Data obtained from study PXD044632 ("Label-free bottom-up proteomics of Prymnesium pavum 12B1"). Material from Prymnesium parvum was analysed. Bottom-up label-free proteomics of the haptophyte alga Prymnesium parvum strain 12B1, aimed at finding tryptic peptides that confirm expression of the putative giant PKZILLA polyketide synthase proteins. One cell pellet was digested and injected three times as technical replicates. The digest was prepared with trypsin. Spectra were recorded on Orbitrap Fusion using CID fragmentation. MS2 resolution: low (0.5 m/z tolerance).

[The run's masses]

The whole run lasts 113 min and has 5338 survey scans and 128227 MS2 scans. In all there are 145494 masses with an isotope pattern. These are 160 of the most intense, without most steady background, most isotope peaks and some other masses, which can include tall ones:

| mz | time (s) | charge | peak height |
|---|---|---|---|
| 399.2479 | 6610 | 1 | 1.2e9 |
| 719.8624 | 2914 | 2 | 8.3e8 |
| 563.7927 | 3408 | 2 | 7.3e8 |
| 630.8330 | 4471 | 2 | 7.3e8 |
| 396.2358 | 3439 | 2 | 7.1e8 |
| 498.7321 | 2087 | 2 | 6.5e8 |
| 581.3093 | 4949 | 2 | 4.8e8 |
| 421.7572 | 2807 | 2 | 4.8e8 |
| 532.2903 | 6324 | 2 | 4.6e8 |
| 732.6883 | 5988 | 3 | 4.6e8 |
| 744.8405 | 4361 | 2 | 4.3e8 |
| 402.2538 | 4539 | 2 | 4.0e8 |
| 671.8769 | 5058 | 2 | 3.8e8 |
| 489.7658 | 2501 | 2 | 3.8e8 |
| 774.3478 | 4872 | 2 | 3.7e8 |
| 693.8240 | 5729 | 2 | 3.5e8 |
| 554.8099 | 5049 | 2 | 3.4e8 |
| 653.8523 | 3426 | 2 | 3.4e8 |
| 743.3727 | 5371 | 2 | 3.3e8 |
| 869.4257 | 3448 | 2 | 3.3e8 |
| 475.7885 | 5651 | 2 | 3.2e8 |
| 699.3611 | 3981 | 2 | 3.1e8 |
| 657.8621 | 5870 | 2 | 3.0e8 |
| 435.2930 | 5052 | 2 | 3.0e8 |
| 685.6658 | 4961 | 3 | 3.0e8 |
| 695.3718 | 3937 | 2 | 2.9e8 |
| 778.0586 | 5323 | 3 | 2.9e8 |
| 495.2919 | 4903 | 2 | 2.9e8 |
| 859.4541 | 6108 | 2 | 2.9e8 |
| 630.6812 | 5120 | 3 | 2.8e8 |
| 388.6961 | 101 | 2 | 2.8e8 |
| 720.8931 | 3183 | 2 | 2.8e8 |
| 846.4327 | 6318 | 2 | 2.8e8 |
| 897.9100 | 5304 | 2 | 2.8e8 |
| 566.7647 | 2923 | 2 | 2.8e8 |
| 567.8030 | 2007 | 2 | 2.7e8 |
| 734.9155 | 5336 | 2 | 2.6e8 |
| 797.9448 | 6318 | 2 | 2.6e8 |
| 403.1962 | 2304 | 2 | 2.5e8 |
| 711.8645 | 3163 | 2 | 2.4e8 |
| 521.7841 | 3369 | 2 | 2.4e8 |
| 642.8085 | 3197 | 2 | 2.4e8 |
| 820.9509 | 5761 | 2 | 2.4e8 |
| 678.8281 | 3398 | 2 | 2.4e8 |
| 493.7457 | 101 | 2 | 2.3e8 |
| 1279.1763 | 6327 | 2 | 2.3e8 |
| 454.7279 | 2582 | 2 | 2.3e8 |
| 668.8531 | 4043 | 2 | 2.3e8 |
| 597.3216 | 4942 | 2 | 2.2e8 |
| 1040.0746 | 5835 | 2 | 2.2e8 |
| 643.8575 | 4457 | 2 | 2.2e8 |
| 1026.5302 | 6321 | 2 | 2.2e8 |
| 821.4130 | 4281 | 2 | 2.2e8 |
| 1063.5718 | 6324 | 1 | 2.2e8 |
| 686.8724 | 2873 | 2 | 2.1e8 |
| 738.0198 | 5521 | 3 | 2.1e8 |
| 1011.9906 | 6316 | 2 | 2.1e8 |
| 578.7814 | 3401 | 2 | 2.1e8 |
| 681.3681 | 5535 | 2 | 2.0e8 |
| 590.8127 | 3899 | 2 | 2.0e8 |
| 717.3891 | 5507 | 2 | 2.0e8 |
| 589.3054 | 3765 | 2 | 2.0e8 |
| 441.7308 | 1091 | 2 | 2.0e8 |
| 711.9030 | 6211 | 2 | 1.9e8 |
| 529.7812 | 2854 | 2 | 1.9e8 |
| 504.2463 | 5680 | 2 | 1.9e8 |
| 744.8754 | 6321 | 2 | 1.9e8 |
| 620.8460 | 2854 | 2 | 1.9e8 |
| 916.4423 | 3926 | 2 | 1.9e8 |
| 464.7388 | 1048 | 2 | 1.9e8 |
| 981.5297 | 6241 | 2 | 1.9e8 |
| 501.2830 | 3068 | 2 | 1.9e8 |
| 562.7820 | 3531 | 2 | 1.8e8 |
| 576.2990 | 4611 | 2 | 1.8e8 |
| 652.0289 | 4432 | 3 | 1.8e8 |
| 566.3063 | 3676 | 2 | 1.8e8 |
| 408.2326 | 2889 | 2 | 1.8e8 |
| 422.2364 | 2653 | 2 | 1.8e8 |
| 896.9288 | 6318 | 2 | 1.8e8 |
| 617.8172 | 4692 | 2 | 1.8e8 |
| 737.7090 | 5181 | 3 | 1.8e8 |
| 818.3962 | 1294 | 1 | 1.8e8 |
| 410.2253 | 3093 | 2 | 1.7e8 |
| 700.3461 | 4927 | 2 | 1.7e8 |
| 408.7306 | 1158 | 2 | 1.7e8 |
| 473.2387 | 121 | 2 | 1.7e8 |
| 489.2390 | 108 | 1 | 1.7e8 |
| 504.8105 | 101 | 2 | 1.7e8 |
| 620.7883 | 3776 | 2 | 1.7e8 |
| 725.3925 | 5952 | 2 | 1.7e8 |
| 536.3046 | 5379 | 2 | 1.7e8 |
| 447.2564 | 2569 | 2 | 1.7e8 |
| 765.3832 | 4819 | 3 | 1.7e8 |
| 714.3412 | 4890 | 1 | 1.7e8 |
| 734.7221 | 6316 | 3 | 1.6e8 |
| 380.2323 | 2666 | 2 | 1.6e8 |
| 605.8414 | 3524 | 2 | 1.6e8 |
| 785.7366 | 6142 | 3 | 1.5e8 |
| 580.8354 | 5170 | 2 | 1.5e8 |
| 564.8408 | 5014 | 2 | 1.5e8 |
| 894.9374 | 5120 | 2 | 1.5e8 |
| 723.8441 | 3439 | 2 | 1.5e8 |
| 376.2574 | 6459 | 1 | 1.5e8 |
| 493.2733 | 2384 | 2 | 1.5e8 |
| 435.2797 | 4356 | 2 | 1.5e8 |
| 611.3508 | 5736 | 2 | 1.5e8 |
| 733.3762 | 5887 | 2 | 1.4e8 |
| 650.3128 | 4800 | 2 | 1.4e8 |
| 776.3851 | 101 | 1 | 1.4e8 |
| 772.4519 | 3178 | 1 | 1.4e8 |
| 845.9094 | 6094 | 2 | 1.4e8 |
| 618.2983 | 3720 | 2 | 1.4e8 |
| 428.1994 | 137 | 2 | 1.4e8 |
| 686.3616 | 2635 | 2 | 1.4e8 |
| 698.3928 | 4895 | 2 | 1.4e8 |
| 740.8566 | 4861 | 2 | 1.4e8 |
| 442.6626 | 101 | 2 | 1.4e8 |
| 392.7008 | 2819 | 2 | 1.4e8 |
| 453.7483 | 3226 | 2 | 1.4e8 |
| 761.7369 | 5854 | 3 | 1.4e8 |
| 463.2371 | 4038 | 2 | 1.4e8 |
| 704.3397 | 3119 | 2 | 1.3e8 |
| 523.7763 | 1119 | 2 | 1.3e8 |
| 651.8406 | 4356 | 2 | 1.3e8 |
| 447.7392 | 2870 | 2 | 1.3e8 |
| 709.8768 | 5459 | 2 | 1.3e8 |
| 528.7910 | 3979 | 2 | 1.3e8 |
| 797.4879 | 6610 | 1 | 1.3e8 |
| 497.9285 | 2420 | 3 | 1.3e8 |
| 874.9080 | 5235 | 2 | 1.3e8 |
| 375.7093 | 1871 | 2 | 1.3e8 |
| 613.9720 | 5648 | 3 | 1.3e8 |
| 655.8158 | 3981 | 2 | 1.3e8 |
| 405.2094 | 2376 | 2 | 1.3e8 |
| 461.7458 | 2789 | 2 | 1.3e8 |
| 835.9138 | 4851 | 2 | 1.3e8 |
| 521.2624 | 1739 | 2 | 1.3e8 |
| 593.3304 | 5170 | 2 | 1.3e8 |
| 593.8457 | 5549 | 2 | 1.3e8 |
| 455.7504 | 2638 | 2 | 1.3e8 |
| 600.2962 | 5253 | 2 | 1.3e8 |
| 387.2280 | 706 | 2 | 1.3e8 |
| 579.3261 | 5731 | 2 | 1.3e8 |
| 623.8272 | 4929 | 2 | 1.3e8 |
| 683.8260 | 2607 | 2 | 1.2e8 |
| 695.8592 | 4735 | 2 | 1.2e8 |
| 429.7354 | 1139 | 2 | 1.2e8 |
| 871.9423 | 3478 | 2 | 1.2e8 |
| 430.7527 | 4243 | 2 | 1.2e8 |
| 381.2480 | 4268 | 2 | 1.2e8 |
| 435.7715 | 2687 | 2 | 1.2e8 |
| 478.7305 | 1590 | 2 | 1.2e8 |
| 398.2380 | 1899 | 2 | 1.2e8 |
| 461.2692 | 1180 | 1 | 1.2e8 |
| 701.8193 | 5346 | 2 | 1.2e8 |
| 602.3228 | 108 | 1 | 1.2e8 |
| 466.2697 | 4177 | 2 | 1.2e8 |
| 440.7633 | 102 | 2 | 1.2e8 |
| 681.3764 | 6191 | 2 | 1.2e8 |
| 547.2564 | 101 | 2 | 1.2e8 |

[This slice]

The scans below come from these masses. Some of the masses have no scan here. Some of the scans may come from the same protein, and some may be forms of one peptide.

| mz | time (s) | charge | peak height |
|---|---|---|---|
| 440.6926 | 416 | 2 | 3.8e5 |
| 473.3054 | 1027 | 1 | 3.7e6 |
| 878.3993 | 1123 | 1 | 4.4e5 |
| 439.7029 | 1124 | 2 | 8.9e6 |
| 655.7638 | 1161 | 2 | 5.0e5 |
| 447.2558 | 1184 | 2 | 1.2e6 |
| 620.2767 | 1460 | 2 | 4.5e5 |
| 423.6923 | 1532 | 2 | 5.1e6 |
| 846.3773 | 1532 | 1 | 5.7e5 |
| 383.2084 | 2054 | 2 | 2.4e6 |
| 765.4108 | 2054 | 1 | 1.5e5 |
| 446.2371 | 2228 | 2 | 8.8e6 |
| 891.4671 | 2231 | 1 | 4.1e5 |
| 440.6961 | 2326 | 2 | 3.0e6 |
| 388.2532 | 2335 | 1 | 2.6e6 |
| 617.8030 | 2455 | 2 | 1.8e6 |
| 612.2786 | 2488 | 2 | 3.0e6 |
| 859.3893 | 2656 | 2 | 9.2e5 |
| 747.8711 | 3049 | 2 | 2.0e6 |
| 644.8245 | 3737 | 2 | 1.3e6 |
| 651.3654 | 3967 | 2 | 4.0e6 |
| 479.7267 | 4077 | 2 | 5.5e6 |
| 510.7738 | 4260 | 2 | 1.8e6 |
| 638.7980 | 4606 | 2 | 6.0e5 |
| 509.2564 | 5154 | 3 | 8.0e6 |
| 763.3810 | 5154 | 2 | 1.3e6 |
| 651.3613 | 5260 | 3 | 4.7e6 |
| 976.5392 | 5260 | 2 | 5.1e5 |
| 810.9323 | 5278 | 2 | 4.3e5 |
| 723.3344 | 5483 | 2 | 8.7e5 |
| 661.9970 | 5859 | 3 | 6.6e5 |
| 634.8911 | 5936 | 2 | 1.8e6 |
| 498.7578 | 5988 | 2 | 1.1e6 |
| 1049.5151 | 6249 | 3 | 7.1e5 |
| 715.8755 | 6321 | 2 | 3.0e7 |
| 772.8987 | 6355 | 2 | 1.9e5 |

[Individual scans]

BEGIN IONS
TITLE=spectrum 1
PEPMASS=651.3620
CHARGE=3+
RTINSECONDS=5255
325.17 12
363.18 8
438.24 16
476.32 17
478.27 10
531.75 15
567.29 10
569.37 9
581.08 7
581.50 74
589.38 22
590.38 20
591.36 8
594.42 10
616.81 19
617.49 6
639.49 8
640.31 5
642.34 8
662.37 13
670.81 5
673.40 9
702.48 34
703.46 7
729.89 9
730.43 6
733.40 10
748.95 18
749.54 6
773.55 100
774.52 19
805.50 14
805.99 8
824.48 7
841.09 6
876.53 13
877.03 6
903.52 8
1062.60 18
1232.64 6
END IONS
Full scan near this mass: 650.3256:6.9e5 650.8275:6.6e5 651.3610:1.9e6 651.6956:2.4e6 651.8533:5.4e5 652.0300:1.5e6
Possible identities: {"EAAALRPEQNVAILLDTK": "99%"}
Protein: Pyruvate kinase (AB1Y20_000413, A0AB34K904)
Identified fragments:
325.17	b4-H2O
363.18	y3
438.24	b5-H2O
476.32	y4
581.50	b11-H2O++
589.38	y5
594.42	b6-H2O
616.81	b12-H2O++
662.37	y12-NH3++ or y12-H2O++
670.81	y12++
673.40	b13-H2O++
702.48	y6
703.46	y6 isotope
729.89	b14-H2O++
748.95	y13++
773.55	y7
774.52	y7 isotope
805.50	y14++
841.09	y15++
876.53	y16++
1062.60	b10-H2O
1232.64	b12-H2O

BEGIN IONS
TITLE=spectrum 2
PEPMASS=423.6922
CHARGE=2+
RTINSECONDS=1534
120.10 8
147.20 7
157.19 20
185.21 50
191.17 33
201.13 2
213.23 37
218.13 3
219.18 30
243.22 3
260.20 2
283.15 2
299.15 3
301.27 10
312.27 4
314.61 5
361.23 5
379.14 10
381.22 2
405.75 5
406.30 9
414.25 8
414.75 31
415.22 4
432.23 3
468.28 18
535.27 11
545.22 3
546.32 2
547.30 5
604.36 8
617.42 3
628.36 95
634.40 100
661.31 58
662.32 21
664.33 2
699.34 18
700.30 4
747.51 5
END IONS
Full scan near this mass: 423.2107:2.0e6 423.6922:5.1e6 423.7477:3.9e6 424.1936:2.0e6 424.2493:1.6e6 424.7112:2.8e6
Possible identities: {"FAC[+57.0215]SYAK": "99%"}
Protein: Pyruvate kinase (AB1Y20_000413, A0AB34K904)
Identified fragments:
147.20	y1
191.17	a2
218.13	y2
219.18	b2
361.23	b3-H2O
379.14	b3
381.22	y3
414.75	parent-H2O++
468.28	y4
628.36	y5
699.34	y6
700.30	b6

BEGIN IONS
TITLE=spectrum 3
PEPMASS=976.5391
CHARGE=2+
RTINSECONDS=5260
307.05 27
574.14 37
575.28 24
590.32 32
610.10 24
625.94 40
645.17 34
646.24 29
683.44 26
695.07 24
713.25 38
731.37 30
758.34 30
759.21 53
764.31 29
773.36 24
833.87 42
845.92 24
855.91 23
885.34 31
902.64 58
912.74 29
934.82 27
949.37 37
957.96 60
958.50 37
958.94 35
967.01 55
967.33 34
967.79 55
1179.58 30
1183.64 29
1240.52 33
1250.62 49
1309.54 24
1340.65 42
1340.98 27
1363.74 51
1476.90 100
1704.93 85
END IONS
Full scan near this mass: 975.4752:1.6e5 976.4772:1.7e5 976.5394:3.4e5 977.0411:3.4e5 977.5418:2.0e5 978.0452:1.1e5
Possible identities: {"EAAALRPEQNVAILLDTK": "90%"}
Protein: Pyruvate kinase (AB1Y20_000413, A0AB34K904)
Identified fragments:
590.32	b11++
625.94	b12++
773.36	y7
967.33	parent-H2O++
1179.58	b11
1250.62	b12
1340.65	y12
1363.74	b13
1476.90	b14
1704.93	b16

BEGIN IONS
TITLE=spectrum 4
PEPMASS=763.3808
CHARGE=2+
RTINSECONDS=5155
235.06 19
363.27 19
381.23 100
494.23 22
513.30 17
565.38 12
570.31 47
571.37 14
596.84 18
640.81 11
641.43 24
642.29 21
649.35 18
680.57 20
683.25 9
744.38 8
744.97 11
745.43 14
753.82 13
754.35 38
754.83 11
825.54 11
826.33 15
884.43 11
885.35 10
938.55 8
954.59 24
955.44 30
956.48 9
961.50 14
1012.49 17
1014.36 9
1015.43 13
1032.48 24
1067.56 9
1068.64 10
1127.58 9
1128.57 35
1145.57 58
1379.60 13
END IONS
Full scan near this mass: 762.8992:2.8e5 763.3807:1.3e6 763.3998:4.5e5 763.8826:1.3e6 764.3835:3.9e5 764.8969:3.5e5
Possible identities: {"DIDDLQNFAIPHK": "99%"}
Protein: Pyruvate kinase (AB1Y20_000413, A0AB34K904)
Identified fragments:
363.27	y3-H2O
381.23	y3
494.23	y4
565.38	y5
649.35	y11++
683.25	b6-NH3
754.35	parent-H2O++
826.33	y7
954.59	y8
961.50	b8
1014.36	b9-H2O
1015.43	b9-NH3
1032.48	b9
1067.56	y9
1127.58	b10-H2O
1128.57	b10-NH3
1145.57	b10
1379.60	b12

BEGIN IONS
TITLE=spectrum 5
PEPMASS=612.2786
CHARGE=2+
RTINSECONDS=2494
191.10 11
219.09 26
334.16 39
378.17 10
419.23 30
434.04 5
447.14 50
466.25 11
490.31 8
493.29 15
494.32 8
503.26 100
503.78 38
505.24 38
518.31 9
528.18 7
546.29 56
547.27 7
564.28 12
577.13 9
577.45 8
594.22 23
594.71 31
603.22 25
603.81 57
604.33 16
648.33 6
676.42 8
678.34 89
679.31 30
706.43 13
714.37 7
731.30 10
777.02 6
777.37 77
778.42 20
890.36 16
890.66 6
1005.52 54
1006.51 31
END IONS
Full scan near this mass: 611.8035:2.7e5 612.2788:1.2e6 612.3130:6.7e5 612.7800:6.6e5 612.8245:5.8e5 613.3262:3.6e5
Possible identities: {"SMDIVNADGSSK": "99%"}
Protein: Succinate dehydrogenase [ubiquinone] cytochrome b small subunit (AB1Y20_009738, A0AB34K567)
Identified fragments:
191.10	a2
219.09	b2
334.16	b3
378.17	y4
419.23	a4
447.14	b4
493.29	y5
503.26	y10++
518.31	a5
528.18	b5-H2O
546.29	b5
564.28	y6
603.22	parent-H2O++
678.34	y7
679.31	y7 isotope
714.37	b7-NH3
731.30	b7
777.37	y8
778.42	y8 isotope
890.36	y9
1005.52	y10
1006.51	y10 isotope

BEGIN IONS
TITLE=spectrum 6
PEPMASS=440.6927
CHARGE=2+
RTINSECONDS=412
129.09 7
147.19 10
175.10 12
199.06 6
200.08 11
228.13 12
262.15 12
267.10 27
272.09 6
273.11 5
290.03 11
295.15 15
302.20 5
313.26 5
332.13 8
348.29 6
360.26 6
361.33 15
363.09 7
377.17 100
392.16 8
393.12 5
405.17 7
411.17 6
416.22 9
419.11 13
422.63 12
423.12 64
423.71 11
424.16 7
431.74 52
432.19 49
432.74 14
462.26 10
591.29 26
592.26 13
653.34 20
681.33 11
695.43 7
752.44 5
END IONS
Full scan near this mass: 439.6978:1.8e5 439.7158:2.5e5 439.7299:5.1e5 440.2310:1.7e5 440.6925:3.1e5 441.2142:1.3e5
Possible identities: {"C[+57.0215]EETSVR": "98%"}
Protein: Pyruvate kinase (AB1Y20_000413, A0AB34K904)
Identified fragments:
175.10	y1
262.15	a2
272.09	b2-H2O
290.03	b2
361.33	y3
419.11	b3
431.74	parent-H2O++
462.26	y4
591.29	y5
592.26	y5 isotope

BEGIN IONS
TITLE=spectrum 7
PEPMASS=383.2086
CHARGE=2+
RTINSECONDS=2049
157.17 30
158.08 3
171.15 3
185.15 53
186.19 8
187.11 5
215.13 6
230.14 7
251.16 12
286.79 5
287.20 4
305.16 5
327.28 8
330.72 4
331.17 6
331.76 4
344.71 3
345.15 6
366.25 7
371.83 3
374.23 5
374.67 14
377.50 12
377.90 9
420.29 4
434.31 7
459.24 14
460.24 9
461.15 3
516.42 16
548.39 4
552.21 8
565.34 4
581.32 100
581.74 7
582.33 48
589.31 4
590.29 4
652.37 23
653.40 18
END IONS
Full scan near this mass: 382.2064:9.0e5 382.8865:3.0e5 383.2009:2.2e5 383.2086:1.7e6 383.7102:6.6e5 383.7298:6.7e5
Possible identities: {"IAFETGK": "95%"}
Protein: Pyruvate kinase (AB1Y20_000413, A0AB34K904)
Identified fragments:
157.17	a2
185.15	b2
287.20	y3-H2O
305.16	y3
374.23	parent-H2O++
434.31	y4
581.32	y5
652.37	y6

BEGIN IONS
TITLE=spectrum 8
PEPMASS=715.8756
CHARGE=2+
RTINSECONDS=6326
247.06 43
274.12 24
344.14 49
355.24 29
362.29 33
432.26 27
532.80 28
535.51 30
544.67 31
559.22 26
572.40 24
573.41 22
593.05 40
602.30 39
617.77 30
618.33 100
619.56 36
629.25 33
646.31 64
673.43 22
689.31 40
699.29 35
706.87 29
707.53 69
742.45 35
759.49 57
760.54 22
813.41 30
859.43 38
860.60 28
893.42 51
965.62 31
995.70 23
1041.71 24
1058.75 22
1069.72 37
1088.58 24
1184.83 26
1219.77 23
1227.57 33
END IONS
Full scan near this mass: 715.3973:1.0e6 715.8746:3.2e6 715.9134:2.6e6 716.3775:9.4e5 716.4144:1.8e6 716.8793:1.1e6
Possible identities: {"VFDPLGLADLGGEK": "99%"}
Protein: Uncharacterized protein (AB1Y20_012341, A0AB34INU4)
Identified fragments:
247.06	b2
344.14	b3-H2O
362.29	b3
535.51	y11++
572.40	b5
593.05	y12++
618.33	y6
629.25	b6
689.31	y7
706.87	parent-H2O++
742.45	b7
813.41	b8
859.43	y9
1041.71	b10
1069.72	y11
1184.83	y12

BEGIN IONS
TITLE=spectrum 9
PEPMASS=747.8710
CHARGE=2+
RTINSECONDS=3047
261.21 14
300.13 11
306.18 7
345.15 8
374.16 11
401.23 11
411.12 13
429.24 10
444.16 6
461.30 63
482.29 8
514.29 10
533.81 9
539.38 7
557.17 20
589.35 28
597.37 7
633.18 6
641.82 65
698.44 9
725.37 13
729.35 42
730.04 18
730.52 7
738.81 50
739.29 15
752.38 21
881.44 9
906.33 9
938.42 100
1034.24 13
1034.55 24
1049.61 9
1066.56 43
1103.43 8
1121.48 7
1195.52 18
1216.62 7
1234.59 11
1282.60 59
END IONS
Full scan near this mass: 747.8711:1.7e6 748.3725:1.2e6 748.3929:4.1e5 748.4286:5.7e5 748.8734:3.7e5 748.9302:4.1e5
Possible identities: {"VLSEQGEYQSLNK": "99%"}
Protein: 1,3-beta-glucan synthase (AB1Y20_002045, A0AB34J7X6)
Identified fragments:
261.21	y2
300.13	b3
374.16	y3
401.23	a4
411.12	b4-H2O
429.24	b4
444.16	y4-NH3
461.30	y4
533.81	y9++
539.38	b5-H2O
557.17	b5
589.35	y5
597.37	b6-NH3
641.82	y11++
698.44	y12++
725.37	b7-H2O
738.81	parent-H2O++
752.38	y6
881.44	y7
906.33	b8
938.42	y8
1034.55	b9
1066.56	y9
1103.43	b10-H2O
1121.48	b10
1195.52	y10
1216.62	b11-H2O
1234.59	b11
1282.60	y11

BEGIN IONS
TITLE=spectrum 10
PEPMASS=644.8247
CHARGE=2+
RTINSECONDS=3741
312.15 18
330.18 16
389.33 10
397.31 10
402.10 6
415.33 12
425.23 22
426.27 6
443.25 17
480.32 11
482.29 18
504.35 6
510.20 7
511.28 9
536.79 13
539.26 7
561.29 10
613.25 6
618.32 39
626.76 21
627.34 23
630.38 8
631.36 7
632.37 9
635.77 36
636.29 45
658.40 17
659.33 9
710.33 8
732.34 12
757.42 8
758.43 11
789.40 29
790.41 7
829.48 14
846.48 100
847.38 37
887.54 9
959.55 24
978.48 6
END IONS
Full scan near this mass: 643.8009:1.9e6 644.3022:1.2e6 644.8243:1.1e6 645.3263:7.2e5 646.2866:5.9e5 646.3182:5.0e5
Possible identities: {"ESLLGGNGGDTLR": "99%"}
Protein: 1,3-beta-glucan synthase (AB1Y20_002045, A0AB34J7X6)
Identified fragments:
312.15	b3-H2O
330.18	b3
389.33	y3
425.23	b4-H2O
443.25	b4
480.32	y10++
482.29	b5-H2O
504.35	y4
536.79	y11++
539.26	b6-H2O
561.29	y5
618.32	y6
636.29	parent-H2O++
710.33	b8-H2O
732.34	y7
757.42	a9
789.40	y8
790.41	y8 isotope
846.48	y9
847.38	y9 isotope
959.55	y10

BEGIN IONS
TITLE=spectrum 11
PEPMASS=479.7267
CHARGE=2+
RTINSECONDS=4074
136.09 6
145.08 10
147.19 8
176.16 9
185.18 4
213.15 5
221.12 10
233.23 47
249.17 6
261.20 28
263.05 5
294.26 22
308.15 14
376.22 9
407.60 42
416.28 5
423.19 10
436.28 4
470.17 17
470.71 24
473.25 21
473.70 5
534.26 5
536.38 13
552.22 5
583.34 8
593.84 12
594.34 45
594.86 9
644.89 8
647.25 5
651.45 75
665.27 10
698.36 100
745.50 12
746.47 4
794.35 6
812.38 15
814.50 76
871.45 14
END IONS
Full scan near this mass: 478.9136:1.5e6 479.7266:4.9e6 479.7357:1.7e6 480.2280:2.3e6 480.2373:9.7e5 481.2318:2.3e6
Possible identities: {"SGYDEIFK": "99%"}
Protein: Pyruvate kinase (AB1Y20_000413, A0AB34K904)
Identified fragments:
136.09	imm Y
145.08	b2
147.19	y1
294.26	y2
308.15	b3
407.60	y6++
423.19	b4
436.28	y7++
470.71	parent-H2O++
534.26	b5-H2O
536.38	y4
552.22	b5
647.25	b6-H2O
651.45	y5
665.27	b6
794.35	b7-H2O
812.38	b7
814.50	y6
871.45	y7

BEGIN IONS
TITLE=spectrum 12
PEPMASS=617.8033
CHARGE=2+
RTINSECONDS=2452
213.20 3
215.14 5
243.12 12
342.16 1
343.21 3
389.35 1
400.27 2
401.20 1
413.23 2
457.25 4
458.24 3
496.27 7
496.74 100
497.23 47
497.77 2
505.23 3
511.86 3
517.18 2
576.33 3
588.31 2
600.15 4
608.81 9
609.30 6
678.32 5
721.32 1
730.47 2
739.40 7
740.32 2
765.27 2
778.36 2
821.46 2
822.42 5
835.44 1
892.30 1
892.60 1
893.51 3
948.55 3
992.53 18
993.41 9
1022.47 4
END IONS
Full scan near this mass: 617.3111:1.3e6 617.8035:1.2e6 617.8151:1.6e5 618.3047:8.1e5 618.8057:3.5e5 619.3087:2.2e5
Possible identities: {"IEPGVYAGSGER": "90%"}
Protein: ribonuclease H (AB1Y20_023563, A0AB34JGM7)
Identified fragments:
215.14	a2
243.12	b2
343.21	y3-H2O
496.27	b5
496.74	y10++
505.23	y5
576.33	y6
608.81	parent-H2O++
730.47	b7
739.40	y7
740.32	y7 isotope
992.53	y10
993.41	y10 isotope

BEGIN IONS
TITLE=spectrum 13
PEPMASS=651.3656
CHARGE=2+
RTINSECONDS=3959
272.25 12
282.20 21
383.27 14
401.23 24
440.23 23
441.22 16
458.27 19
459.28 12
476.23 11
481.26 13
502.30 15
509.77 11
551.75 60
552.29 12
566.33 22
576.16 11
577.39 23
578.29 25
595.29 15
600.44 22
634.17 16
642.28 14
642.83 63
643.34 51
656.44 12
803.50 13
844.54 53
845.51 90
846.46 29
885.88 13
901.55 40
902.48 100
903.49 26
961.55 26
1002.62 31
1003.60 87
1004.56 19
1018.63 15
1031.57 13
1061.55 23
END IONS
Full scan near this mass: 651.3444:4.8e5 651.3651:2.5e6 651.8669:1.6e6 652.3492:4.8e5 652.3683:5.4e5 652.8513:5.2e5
Possible identities: {"LSVTGPGITETVK": "99%"}
Protein: Succinate dehydrogenase [ubiquinone] cytochrome b small subunit (AB1Y20_009738, A0AB34K567)
Identified fragments:
272.25	a3
282.20	b3-H2O
383.27	b4-H2O
401.23	b4
440.23	b5-H2O
458.27	b5
476.23	y4
551.75	y11++
577.39	y5
642.83	parent-H2O++
643.34	parent-NH3++
844.54	y8
901.55	y9
1002.62	y10

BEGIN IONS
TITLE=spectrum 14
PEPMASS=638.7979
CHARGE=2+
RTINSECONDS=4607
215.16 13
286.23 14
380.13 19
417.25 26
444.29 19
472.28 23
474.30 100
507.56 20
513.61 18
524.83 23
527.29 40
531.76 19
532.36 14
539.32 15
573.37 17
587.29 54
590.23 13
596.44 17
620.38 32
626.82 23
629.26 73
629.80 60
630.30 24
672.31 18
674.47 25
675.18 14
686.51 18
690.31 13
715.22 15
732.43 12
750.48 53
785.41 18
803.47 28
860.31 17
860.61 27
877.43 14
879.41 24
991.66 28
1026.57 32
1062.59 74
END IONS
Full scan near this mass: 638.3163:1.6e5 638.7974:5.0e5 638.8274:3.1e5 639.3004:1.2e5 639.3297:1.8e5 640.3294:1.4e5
Possible identities: {"YSFEYLGNGAR": "99%"}
Protein: Uncharacterized protein (AB1Y20_021623, A0AB34JM46)
Identified fragments:
286.23	y3-NH3
380.13	b3-H2O
417.25	y4
474.30	y5
527.29	b4
587.29	y6
629.80	parent-H2O++
672.31	b5-H2O
690.31	b5
732.43	y7-H2O
750.48	y7
785.41	b6-H2O
803.47	b6
860.31	b7
879.41	y8
1026.57	y9

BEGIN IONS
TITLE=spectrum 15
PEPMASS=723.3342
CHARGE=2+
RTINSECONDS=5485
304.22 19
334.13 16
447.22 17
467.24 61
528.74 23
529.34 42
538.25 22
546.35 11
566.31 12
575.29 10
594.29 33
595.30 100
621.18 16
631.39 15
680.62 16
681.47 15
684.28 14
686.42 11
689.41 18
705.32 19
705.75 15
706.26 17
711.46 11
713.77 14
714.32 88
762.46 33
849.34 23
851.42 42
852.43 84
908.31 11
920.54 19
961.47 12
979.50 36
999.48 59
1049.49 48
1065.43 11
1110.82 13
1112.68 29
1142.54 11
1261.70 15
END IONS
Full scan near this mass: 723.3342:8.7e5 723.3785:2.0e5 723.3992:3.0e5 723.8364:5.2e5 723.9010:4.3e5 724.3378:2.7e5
Possible identities: {"GFELFQEGAYER": "99%"}
Protein: Uncharacterized protein (AB1Y20_011361, A0AB34IPB8)
Identified fragments:
304.22	y2
334.13	b3
447.22	b4
467.24	y3
538.25	y4
566.31	a5
594.29	b5
595.30	y5
705.32	b6-NH3
714.32	parent-H2O++
851.42	b7
852.43	y7
908.31	b8
961.47	b9-H2O
979.50	b9
999.48	y8
1112.68	y9
1142.54	b10

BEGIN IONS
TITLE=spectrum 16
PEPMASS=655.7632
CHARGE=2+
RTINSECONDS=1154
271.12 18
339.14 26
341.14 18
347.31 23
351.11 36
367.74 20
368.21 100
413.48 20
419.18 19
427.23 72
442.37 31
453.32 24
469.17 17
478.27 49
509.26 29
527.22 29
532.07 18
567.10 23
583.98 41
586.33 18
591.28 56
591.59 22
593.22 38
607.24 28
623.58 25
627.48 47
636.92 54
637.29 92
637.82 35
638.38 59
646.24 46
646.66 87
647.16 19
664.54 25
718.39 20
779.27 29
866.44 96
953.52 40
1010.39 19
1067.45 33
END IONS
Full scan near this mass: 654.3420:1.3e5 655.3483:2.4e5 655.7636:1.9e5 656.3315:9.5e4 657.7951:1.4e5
Possible identities: {"GGEGGSSDADMTAR": "99%"}
Protein: 1,3-beta-glucan synthase (AB1Y20_002045, A0AB34J7X6)
Identified fragments:
347.31	y3
427.23	b6-H2O
478.27	y4
532.07	b7
593.22	y5
627.48	y13++
646.66	parent-H2O++
664.54	y6
718.39	b9
779.27	y7
866.44	y8
953.52	y9
1010.39	y10
1067.45	y11

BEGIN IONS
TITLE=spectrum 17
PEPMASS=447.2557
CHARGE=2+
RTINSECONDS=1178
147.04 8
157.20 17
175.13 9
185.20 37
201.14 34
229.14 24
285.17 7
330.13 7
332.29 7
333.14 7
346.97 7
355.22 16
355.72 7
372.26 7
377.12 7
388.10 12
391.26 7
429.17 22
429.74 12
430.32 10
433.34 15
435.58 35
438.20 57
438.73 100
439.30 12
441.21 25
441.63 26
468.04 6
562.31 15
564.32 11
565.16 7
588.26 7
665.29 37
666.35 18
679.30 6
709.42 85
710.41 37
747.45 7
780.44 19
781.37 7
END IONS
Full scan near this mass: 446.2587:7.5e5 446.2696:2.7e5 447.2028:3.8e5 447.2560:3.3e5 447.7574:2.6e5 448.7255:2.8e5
Compared with scan 7, the neutral mass is about 128.09 Da heavier. Shared peaks include that scan's b2. Moved by the same mass: scan 7's y3 to 433.34 (y4 here), y5 to 709.42 (y6 here), y6 to 780.44 (y7 here).
Possible identities: {"IAFETGKK": "99%"}
Protein: Pyruvate kinase (AB1Y20_000413, A0AB34K904)
Identified fragments:
147.04	y1
157.20	a2
185.20	b2
355.22	y6++
433.34	y4
438.73	parent-H2O++
562.31	y5 or b5
709.42	y6
710.41	y6 isotope
747.45	b7
780.44	y7
781.37	y7 isotope

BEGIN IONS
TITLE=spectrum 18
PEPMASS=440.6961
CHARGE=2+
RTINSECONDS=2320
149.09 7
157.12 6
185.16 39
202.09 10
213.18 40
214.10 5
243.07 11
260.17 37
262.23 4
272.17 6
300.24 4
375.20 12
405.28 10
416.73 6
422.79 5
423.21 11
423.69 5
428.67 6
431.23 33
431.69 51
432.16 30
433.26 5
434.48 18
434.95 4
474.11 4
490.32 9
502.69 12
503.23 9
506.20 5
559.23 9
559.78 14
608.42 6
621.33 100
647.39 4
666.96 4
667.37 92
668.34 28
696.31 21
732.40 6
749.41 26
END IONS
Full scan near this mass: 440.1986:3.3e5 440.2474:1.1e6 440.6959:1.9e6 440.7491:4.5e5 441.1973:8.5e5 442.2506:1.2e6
Possible identities: {"MQMDIDK": "99%"}
Protein: Pyruvate kinase (AB1Y20_000413, A0AB34K904)
Identified fragments:
243.07	b2-NH3
260.17	b2
262.23	y2
375.20	y3 or y6++
431.69	parent-H2O++
490.32	y4
506.20	b4
621.33	y5
732.40	y6-NH3
749.41	y6

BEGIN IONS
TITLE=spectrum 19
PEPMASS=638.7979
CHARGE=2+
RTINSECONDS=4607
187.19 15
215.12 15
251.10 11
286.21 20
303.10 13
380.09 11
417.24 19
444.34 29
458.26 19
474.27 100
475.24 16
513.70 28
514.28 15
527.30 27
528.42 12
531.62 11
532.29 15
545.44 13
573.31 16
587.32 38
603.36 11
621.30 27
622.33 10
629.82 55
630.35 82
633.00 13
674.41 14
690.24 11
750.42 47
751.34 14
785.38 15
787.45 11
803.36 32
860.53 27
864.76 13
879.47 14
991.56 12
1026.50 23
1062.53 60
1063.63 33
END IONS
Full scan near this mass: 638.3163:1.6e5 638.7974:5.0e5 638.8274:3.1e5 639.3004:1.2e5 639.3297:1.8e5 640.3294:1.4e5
Same precursor as scan 14 and at about the same time. The peaks in common include scan 14's b6, b7, y4, y5, y6, y7, y8 and y9.
Possible identities: {"YSFEYLGNGAR": "99%"}
Protein: Uncharacterized protein (AB1Y20_021623, A0AB34JM46)
Identified fragments:
251.10	b2
286.21	y3-NH3
303.10	y3
417.24	y4
474.27	y5
475.24	y5 isotope
513.70	y9++
527.30	b4
528.42	b4 isotope
587.32	y6
629.82	parent-H2O++
690.24	b5
750.42	y7
751.34	y7 isotope
785.38	b6-H2O
803.36	b6
860.53	b7
879.47	y8
1026.50	y9

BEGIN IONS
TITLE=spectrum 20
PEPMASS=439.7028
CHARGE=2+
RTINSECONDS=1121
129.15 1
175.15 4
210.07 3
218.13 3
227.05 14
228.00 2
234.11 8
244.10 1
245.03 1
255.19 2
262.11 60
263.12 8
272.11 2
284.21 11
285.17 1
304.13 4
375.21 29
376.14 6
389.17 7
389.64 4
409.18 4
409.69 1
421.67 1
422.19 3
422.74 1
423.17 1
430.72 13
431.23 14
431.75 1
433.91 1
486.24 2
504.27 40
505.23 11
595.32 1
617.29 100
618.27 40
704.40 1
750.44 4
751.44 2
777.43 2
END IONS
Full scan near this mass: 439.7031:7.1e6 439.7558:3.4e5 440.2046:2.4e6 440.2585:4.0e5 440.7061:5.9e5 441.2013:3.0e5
Possible identities: {"TC[+57.0215]LEAER": "99%"}
Protein: Pyruvate kinase (AB1Y20_000413, A0AB34K904)
Identified fragments:
175.15	y1
234.11	a2
262.11	b2
304.13	y2
375.21	b3 or y3
389.17	y6++
430.72	parent-H2O++
504.27	y4
505.23	y4 isotope
617.29	y5
618.27	y5 isotope

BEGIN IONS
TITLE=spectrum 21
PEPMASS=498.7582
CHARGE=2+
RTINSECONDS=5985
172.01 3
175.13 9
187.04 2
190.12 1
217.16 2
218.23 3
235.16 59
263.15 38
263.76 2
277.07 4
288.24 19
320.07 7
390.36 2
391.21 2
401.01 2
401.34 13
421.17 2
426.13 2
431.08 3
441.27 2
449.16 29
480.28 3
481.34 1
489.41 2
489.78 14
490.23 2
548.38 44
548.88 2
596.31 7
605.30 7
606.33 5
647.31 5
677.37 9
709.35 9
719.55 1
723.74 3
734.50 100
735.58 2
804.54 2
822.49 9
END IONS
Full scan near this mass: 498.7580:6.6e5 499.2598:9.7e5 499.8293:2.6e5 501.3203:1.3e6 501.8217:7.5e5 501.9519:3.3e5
Possible identities: {"DFGEFILR": "99%"}
Protein: Tetratricopeptide repeat protein (AB1Y20_020602, A0AB34JZU5)
Identified fragments:
175.13	y1
235.16	a2
263.15	b2
288.24	y2
320.07	b3
401.34	y3
441.27	y7++
449.16	b4
489.78	parent-H2O++
548.38	y4
596.31	b5
677.37	y5
709.35	b6
734.50	y6
735.58	y6 isotope
804.54	b7-H2O
822.49	b7

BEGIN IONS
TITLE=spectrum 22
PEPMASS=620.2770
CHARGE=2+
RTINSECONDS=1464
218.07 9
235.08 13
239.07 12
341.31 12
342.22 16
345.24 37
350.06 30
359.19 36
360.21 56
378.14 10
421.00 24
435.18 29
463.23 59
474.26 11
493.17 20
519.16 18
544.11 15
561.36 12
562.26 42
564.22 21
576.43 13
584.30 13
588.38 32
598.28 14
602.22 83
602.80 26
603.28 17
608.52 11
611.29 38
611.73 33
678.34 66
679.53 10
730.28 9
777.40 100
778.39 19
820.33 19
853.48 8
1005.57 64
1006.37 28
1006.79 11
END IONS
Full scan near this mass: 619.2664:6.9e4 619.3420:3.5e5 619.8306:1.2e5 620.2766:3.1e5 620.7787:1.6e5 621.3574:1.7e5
Compared with scan 5, the neutral mass is about 16.00 Da heavier. The peaks in common include scan 5's y4, y5, y6, y7, y8 and y10. Moved by the same mass: that scan's b2 to 235.08, b3 to 350.06, b4 to 463.23, b5 to 562.26.
Possible identities: {"SM[+15.9949]DIVNADGSSK": "99%"}
Protein: Succinate dehydrogenase [ubiquinone] cytochrome b small subunit (AB1Y20_009738, A0AB34K567)
Identified fragments:
218.07	b2-NH3
235.08	b2
350.06	b3
360.21	y4-H2O
378.14	y4
435.18	a4
463.23	b4
493.17	y5
562.26	b5
564.22	y6
611.29	parent-H2O++
678.34	y7
679.53	y7 isotope
730.28	b7-NH3
777.40	y8
778.39	y8 isotope
1005.57	y10

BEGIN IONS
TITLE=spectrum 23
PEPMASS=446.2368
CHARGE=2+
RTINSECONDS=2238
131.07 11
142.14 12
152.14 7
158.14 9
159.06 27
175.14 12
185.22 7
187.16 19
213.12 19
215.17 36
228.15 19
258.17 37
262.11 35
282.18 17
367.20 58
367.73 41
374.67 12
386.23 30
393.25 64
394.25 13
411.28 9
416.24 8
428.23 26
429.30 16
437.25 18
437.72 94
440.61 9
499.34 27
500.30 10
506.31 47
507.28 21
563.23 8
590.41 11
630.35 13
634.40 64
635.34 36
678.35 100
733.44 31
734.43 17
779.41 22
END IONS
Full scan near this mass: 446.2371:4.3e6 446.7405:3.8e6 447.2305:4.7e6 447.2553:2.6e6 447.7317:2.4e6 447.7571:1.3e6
Possible identities: {"SAVQIMSR": "99%"}
Protein: Pyruvate kinase (AB1Y20_000413, A0AB34K904)
Identified fragments:
131.07	a2
158.14	y1-NH3
159.06	b2
175.14	y1
258.17	b3
262.11	y2
367.20	y6++
386.23	b4
393.25	y3
394.25	y3 isotope
437.72	parent-H2O++
499.34	b5
500.30	b5 isotope
506.31	y4
507.28	y4 isotope
630.35	b6
634.40	y5
733.44	y6
734.43	y6 isotope

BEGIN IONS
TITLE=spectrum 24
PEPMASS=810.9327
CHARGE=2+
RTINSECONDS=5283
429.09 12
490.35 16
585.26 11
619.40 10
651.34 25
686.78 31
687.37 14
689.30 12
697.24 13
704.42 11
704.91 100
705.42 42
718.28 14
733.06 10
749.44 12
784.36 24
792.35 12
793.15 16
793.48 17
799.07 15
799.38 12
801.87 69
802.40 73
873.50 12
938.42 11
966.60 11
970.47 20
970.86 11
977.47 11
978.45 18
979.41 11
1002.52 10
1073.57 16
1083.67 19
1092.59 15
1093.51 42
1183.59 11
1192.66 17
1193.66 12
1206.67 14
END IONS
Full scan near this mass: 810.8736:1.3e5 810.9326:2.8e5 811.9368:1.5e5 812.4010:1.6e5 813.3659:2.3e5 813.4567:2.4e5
Possible identities: {"LVPEVLSVC[+57.0215]SVQYK": "90%"}
Protein: Uncharacterized protein (AB1Y20_021623, A0AB34JM46)
Identified fragments:
651.34	b6
704.91	y12++
784.36	y6
802.40	parent-H2O++
970.47	y8
1083.67	y9
1183.59	b11

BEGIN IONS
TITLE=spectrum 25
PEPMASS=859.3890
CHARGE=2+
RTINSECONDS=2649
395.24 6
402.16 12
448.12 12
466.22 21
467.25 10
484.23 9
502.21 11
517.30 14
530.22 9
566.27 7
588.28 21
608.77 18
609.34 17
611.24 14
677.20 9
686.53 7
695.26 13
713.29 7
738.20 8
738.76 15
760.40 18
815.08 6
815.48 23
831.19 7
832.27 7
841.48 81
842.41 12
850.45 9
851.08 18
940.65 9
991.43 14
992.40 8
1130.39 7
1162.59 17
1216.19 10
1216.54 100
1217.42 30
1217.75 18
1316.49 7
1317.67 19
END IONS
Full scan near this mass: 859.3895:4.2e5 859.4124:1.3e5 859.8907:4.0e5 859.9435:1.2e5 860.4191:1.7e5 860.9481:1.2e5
Possible identities: {"ELGTTPQC[+57.0215]AGDADVQR": "99%"}
Protein: 1,3-beta-glucan synthase (AB1Y20_002045, A0AB34J7X6)
Identified fragments:
402.16	y3
484.23	b5-H2O
502.21	b5
517.30	y4
588.28	y5
608.77	y11++
760.40	y7
850.45	parent-H2O++
991.43	y9
992.40	y9 isotope
1130.39	b11
1216.54	y11
1217.42	y11 isotope
1316.49	b13
1317.67	y12

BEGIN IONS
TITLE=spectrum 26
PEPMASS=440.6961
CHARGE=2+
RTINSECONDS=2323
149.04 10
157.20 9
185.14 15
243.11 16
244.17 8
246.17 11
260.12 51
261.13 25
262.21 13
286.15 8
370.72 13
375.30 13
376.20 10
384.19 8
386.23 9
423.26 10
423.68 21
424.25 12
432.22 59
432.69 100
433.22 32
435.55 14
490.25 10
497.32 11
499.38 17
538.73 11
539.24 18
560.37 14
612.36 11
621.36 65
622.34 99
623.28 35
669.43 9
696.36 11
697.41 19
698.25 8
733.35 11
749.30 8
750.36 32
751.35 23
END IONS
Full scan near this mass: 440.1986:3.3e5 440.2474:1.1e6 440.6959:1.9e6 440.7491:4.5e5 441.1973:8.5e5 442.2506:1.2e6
Same precursor as scan 18 and at about the same time. Recurring here: that scan's b2, y4, y5 and y6.
Possible identities: {"MQMDIDK": "99%"}
Protein: Pyruvate kinase (AB1Y20_000413, A0AB34K904)
Identified fragments:
243.11	b2-NH3
260.12	b2
375.30	y3
490.25	y4
621.36	y5
749.30	y6

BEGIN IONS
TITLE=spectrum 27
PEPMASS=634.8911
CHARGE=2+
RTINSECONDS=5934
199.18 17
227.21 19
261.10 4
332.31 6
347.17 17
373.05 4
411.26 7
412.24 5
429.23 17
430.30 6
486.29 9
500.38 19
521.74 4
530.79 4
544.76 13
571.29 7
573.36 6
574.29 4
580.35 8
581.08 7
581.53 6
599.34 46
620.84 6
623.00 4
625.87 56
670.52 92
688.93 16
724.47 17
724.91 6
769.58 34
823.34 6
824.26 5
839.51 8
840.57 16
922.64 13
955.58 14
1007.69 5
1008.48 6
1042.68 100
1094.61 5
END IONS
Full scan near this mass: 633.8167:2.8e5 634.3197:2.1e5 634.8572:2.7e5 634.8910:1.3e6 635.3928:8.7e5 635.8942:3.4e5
Possible identities: {"LLSDAVPLISIK": "99%"}
Protein: 1,3-beta-glucan synthase (AB1Y20_002045, A0AB34J7X6)
Identified fragments:
199.18	a2
227.21	b2
347.17	y3
411.26	b4-H2O
429.23	b4
430.30	b4 isotope
500.38	b5
571.29	a6
573.36	y5
599.34	b6
625.87	parent-H2O++
670.52	y6
769.58	y7
840.57	y8
922.64	b9
955.58	y9
1042.68	y10

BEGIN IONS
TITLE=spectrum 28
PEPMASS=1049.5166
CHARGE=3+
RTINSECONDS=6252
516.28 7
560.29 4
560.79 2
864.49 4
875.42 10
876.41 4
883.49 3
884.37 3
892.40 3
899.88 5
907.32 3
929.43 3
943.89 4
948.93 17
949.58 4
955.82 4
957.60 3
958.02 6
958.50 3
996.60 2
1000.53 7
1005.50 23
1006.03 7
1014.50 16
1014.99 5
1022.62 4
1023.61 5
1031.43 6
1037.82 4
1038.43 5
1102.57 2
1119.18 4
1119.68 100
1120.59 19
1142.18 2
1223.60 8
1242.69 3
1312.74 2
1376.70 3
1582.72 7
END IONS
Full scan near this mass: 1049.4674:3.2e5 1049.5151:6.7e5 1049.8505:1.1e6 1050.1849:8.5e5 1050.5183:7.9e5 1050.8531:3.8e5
Possible identities: {"IAVEQGIDDEVTREEETLPSANGNALTFK": "60%"}
Protein: ribonuclease H (AB1Y20_023563, A0AB34JGM7), if the peptide is right
Identified fragments:
864.49	y8
948.93	b17-H2O++
958.02	b17++
1005.50	y10-NH3 or b18-H2O++
1014.50	b18++
1022.62	y10
1102.57	y11-NH3
1119.68	y11
1120.59	y11 isotope
1142.18	b21++
1242.69	a12
1376.70	b26++

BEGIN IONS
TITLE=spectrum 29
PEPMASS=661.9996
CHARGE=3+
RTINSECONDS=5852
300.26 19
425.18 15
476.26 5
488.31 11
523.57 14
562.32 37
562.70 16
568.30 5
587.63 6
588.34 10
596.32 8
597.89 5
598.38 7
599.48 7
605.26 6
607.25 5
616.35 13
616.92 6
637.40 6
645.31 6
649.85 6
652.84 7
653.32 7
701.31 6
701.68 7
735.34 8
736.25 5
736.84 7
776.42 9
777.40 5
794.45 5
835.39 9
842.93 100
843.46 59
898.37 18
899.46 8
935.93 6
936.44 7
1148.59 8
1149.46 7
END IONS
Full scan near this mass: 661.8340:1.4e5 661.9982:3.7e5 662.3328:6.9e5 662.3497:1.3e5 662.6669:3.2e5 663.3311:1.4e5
Possible identities: {"LGEPDAAVPYFEQALHAR": "90%"}
Protein: Tetratricopeptide repeat protein (AB1Y20_020602, A0AB34JZU5)
Identified fragments:
300.26	b3
562.32	y15+++
616.35	y10++
645.31	b12++
701.68	y12++
735.34	b8-H2O
736.25	b8-H2O isotope
736.84	y13++
794.45	y14++
842.93	y15++
898.37	y16-H2O++
935.93	y17++

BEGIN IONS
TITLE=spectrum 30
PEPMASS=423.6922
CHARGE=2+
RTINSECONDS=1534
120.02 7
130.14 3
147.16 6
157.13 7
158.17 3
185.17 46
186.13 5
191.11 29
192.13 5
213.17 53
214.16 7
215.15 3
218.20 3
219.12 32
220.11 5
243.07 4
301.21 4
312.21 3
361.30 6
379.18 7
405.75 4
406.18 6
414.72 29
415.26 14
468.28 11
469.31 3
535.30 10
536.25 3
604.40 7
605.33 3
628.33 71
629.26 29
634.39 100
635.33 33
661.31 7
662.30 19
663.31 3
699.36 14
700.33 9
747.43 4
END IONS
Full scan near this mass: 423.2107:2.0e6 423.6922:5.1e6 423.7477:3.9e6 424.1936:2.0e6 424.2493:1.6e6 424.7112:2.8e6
Same precursor as scan 2 and at about the same time. Recurring here: scan 2's b2, b3, b6, y1, y2, y4, y5 and y6.
Possible identities: {"FAC[+57.0215]SYAK": "99%"}
Protein: Pyruvate kinase (AB1Y20_000413, A0AB34K904)
Identified fragments:
130.14	y1-NH3
147.16	y1
191.11	a2
218.20	y2
219.12	b2
361.30	b3-H2O
379.18	b3
414.72	parent-H2O++
468.28	y4
469.31	y4 isotope
628.33	y5
699.36	y6
700.33	b6

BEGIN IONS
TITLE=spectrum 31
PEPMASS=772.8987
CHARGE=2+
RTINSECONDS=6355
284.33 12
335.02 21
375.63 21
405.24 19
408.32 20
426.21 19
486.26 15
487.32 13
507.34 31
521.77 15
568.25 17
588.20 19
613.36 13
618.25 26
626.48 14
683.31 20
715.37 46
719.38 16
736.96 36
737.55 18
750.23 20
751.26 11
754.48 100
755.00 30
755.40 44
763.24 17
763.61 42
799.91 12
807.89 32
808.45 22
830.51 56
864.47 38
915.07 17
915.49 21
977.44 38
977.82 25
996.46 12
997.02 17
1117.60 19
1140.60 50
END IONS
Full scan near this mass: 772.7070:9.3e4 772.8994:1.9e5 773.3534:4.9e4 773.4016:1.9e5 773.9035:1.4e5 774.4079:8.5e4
Possible identities: {"ALGYYFDPIGLTSK": "99%"}
Protein: Uncharacterized protein (AB1Y20_012341, A0AB34INU4)
Identified fragments:
335.02	y3
405.24	b4
568.25	b5
618.25	y6
715.37	y7 or b6
737.55	y13++
763.61	parent-H2O++
830.51	y8
977.44	y9
1140.60	y10

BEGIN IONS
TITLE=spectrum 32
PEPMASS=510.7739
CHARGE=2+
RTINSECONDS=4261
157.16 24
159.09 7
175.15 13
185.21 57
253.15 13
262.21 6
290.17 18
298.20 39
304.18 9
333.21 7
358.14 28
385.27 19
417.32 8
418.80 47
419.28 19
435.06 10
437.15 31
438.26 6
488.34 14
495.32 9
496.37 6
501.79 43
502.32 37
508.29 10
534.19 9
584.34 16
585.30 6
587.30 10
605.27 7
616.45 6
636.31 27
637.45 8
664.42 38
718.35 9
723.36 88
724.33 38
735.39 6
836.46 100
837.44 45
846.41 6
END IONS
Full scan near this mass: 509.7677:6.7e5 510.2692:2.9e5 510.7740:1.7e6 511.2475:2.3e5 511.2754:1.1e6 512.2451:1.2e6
Possible identities: {"ALLSQAFDR": "99%"}
Protein: 1,3-beta-glucan synthase (AB1Y20_002045, A0AB34J7X6)
Identified fragments:
157.16	a2 or y1-H2O
175.15	y1
185.21	b2
290.17	y2
298.20	b3
385.27	b4
418.80	y7++
437.15	y3
438.26	y3 isotope
495.32	b5-H2O
501.79	parent-H2O++
508.29	y4
584.34	b6
585.30	b6 isotope
636.31	y5
637.45	y5 isotope
723.36	y6
724.33	y6 isotope
836.46	y7
837.44	y7 isotope
846.41	b8

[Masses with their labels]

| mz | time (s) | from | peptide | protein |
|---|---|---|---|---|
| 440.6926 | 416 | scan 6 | C[+57.0215]EETSVR | Pyruvate kinase (A0AB34K904) |
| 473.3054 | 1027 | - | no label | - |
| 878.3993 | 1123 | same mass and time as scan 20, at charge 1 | TC[+57.0215]LEAER | Pyruvate kinase (A0AB34K904) |
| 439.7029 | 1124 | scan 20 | TC[+57.0215]LEAER | Pyruvate kinase (A0AB34K904) |
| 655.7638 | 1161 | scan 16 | GGEGGSSDADMTAR | 1,3-beta-glucan synthase (A0AB34J7X6) |
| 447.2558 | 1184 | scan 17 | IAFETGKK | Pyruvate kinase (A0AB34K904) |
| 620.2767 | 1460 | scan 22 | SM[+15.9949]DIVNADGSSK | Succinate dehydrogenase [ubiquinone] cytochrome b small subunit (A0AB34K567) |
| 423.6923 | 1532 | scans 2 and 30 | FAC[+57.0215]SYAK | Pyruvate kinase (A0AB34K904) |
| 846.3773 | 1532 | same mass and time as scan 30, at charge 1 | FAC[+57.0215]SYAK | Pyruvate kinase (A0AB34K904) |
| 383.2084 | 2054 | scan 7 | IAFETGK | Pyruvate kinase (A0AB34K904) |
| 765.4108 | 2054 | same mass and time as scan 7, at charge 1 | IAFETGK | Pyruvate kinase (A0AB34K904) |
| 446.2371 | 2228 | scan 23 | SAVQIMSR | Pyruvate kinase (A0AB34K904) |
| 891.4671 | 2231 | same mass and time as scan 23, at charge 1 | SAVQIMSR | Pyruvate kinase (A0AB34K904) |
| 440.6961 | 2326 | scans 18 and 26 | MQMDIDK | Pyruvate kinase (A0AB34K904) |
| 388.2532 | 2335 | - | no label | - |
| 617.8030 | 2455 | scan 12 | IEPGVYAGSGER | ribonuclease H (A0AB34JGM7) |
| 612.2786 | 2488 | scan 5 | SMDIVNADGSSK | Succinate dehydrogenase [ubiquinone] cytochrome b small subunit (A0AB34K567) |
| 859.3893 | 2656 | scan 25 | ELGTTPQC[+57.0215]AGDADVQR | 1,3-beta-glucan synthase (A0AB34J7X6) |
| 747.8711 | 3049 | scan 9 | VLSEQGEYQSLNK | 1,3-beta-glucan synthase (A0AB34J7X6) |
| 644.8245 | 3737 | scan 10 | ESLLGGNGGDTLR | 1,3-beta-glucan synthase (A0AB34J7X6) |
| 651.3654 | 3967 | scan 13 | LSVTGPGITETVK | Succinate dehydrogenase [ubiquinone] cytochrome b small subunit (A0AB34K567) |
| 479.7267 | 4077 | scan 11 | SGYDEIFK | Pyruvate kinase (A0AB34K904) |
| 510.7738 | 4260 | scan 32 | ALLSQAFDR | 1,3-beta-glucan synthase (A0AB34J7X6) |
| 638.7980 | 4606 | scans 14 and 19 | YSFEYLGNGAR | Uncharacterized protein (A0AB34JM46) |
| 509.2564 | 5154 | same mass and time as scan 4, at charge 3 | DIDDLQNFAIPHK | Pyruvate kinase (A0AB34K904) |
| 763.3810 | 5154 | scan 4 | DIDDLQNFAIPHK | Pyruvate kinase (A0AB34K904) |
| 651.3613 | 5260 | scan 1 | EAAALRPEQNVAILLDTK | Pyruvate kinase (A0AB34K904) |
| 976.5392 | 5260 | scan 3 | EAAALRPEQNVAILLDTK | Pyruvate kinase (A0AB34K904) |
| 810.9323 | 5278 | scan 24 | LVPEVLSVC[+57.0215]SVQYK | Uncharacterized protein (A0AB34JM46) |
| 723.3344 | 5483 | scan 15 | GFELFQEGAYER | Uncharacterized protein (A0AB34IPB8) |
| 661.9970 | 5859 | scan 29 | LGEPDAAVPYFEQALHAR | Tetratricopeptide repeat protein (A0AB34JZU5) |
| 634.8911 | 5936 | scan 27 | LLSDAVPLISIK | 1,3-beta-glucan synthase (A0AB34J7X6) |
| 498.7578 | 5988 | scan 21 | DFGEFILR | Tetratricopeptide repeat protein (A0AB34JZU5) |
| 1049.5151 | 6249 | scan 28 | IAVEQGIDDEVTREEETLPSANGNALTFK (uncertain) | ribonuclease H (A0AB34JGM7), if the peptide is right |
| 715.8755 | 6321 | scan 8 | VFDPLGLADLGGEK | Uncharacterized protein (A0AB34INU4) |
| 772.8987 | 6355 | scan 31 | ALGYYFDPIGLTSK | Uncharacterized protein (A0AB34INU4) |

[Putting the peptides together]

- Scans 1, 2, 3, 4, 6, 7, 11, 17, 18, 20, 23, 26 and 30: 10 peptides of Pyruvate kinase (AB1Y20_000413, A0AB34K904). These scans cover residues 83-100, 140-146, 171-177, 208-220, 357-386 and 479-486 of its 530 residues.
- Scans 5, 13 and 22: 2 peptides of Succinate dehydrogenase [ubiquinone] cytochrome b small subunit (AB1Y20_009738, A0AB34K567). These scans cover residues 24-35 and 120-132 of its 139 residues.
- Scans 8 and 31: 2 peptides of Uncharacterized protein (AB1Y20_012341, A0AB34INU4). These scans cover residues 44-57 and 155-168 of its 221 residues.
- Scans 9, 10, 16, 25, 27 and 32: 6 peptides of 1,3-beta-glucan synthase (AB1Y20_002045, A0AB34J7X6). These scans cover residues 6-19, 247-262, 724-735, 766-778, 844-856 and 1858-1866 of its 1881 residues.
- Scans 14, 19 and 24: 2 peptides of Uncharacterized protein (AB1Y20_021623, A0AB34JM46). These scans cover residues 1625-1635 and 1720-1733 of its 4358 residues.
- Scans 21 and 29: 2 peptides of Tetratricopeptide repeat protein (AB1Y20_020602, A0AB34JZU5). These scans cover residues 236-253 and 261-268 of its 281 residues.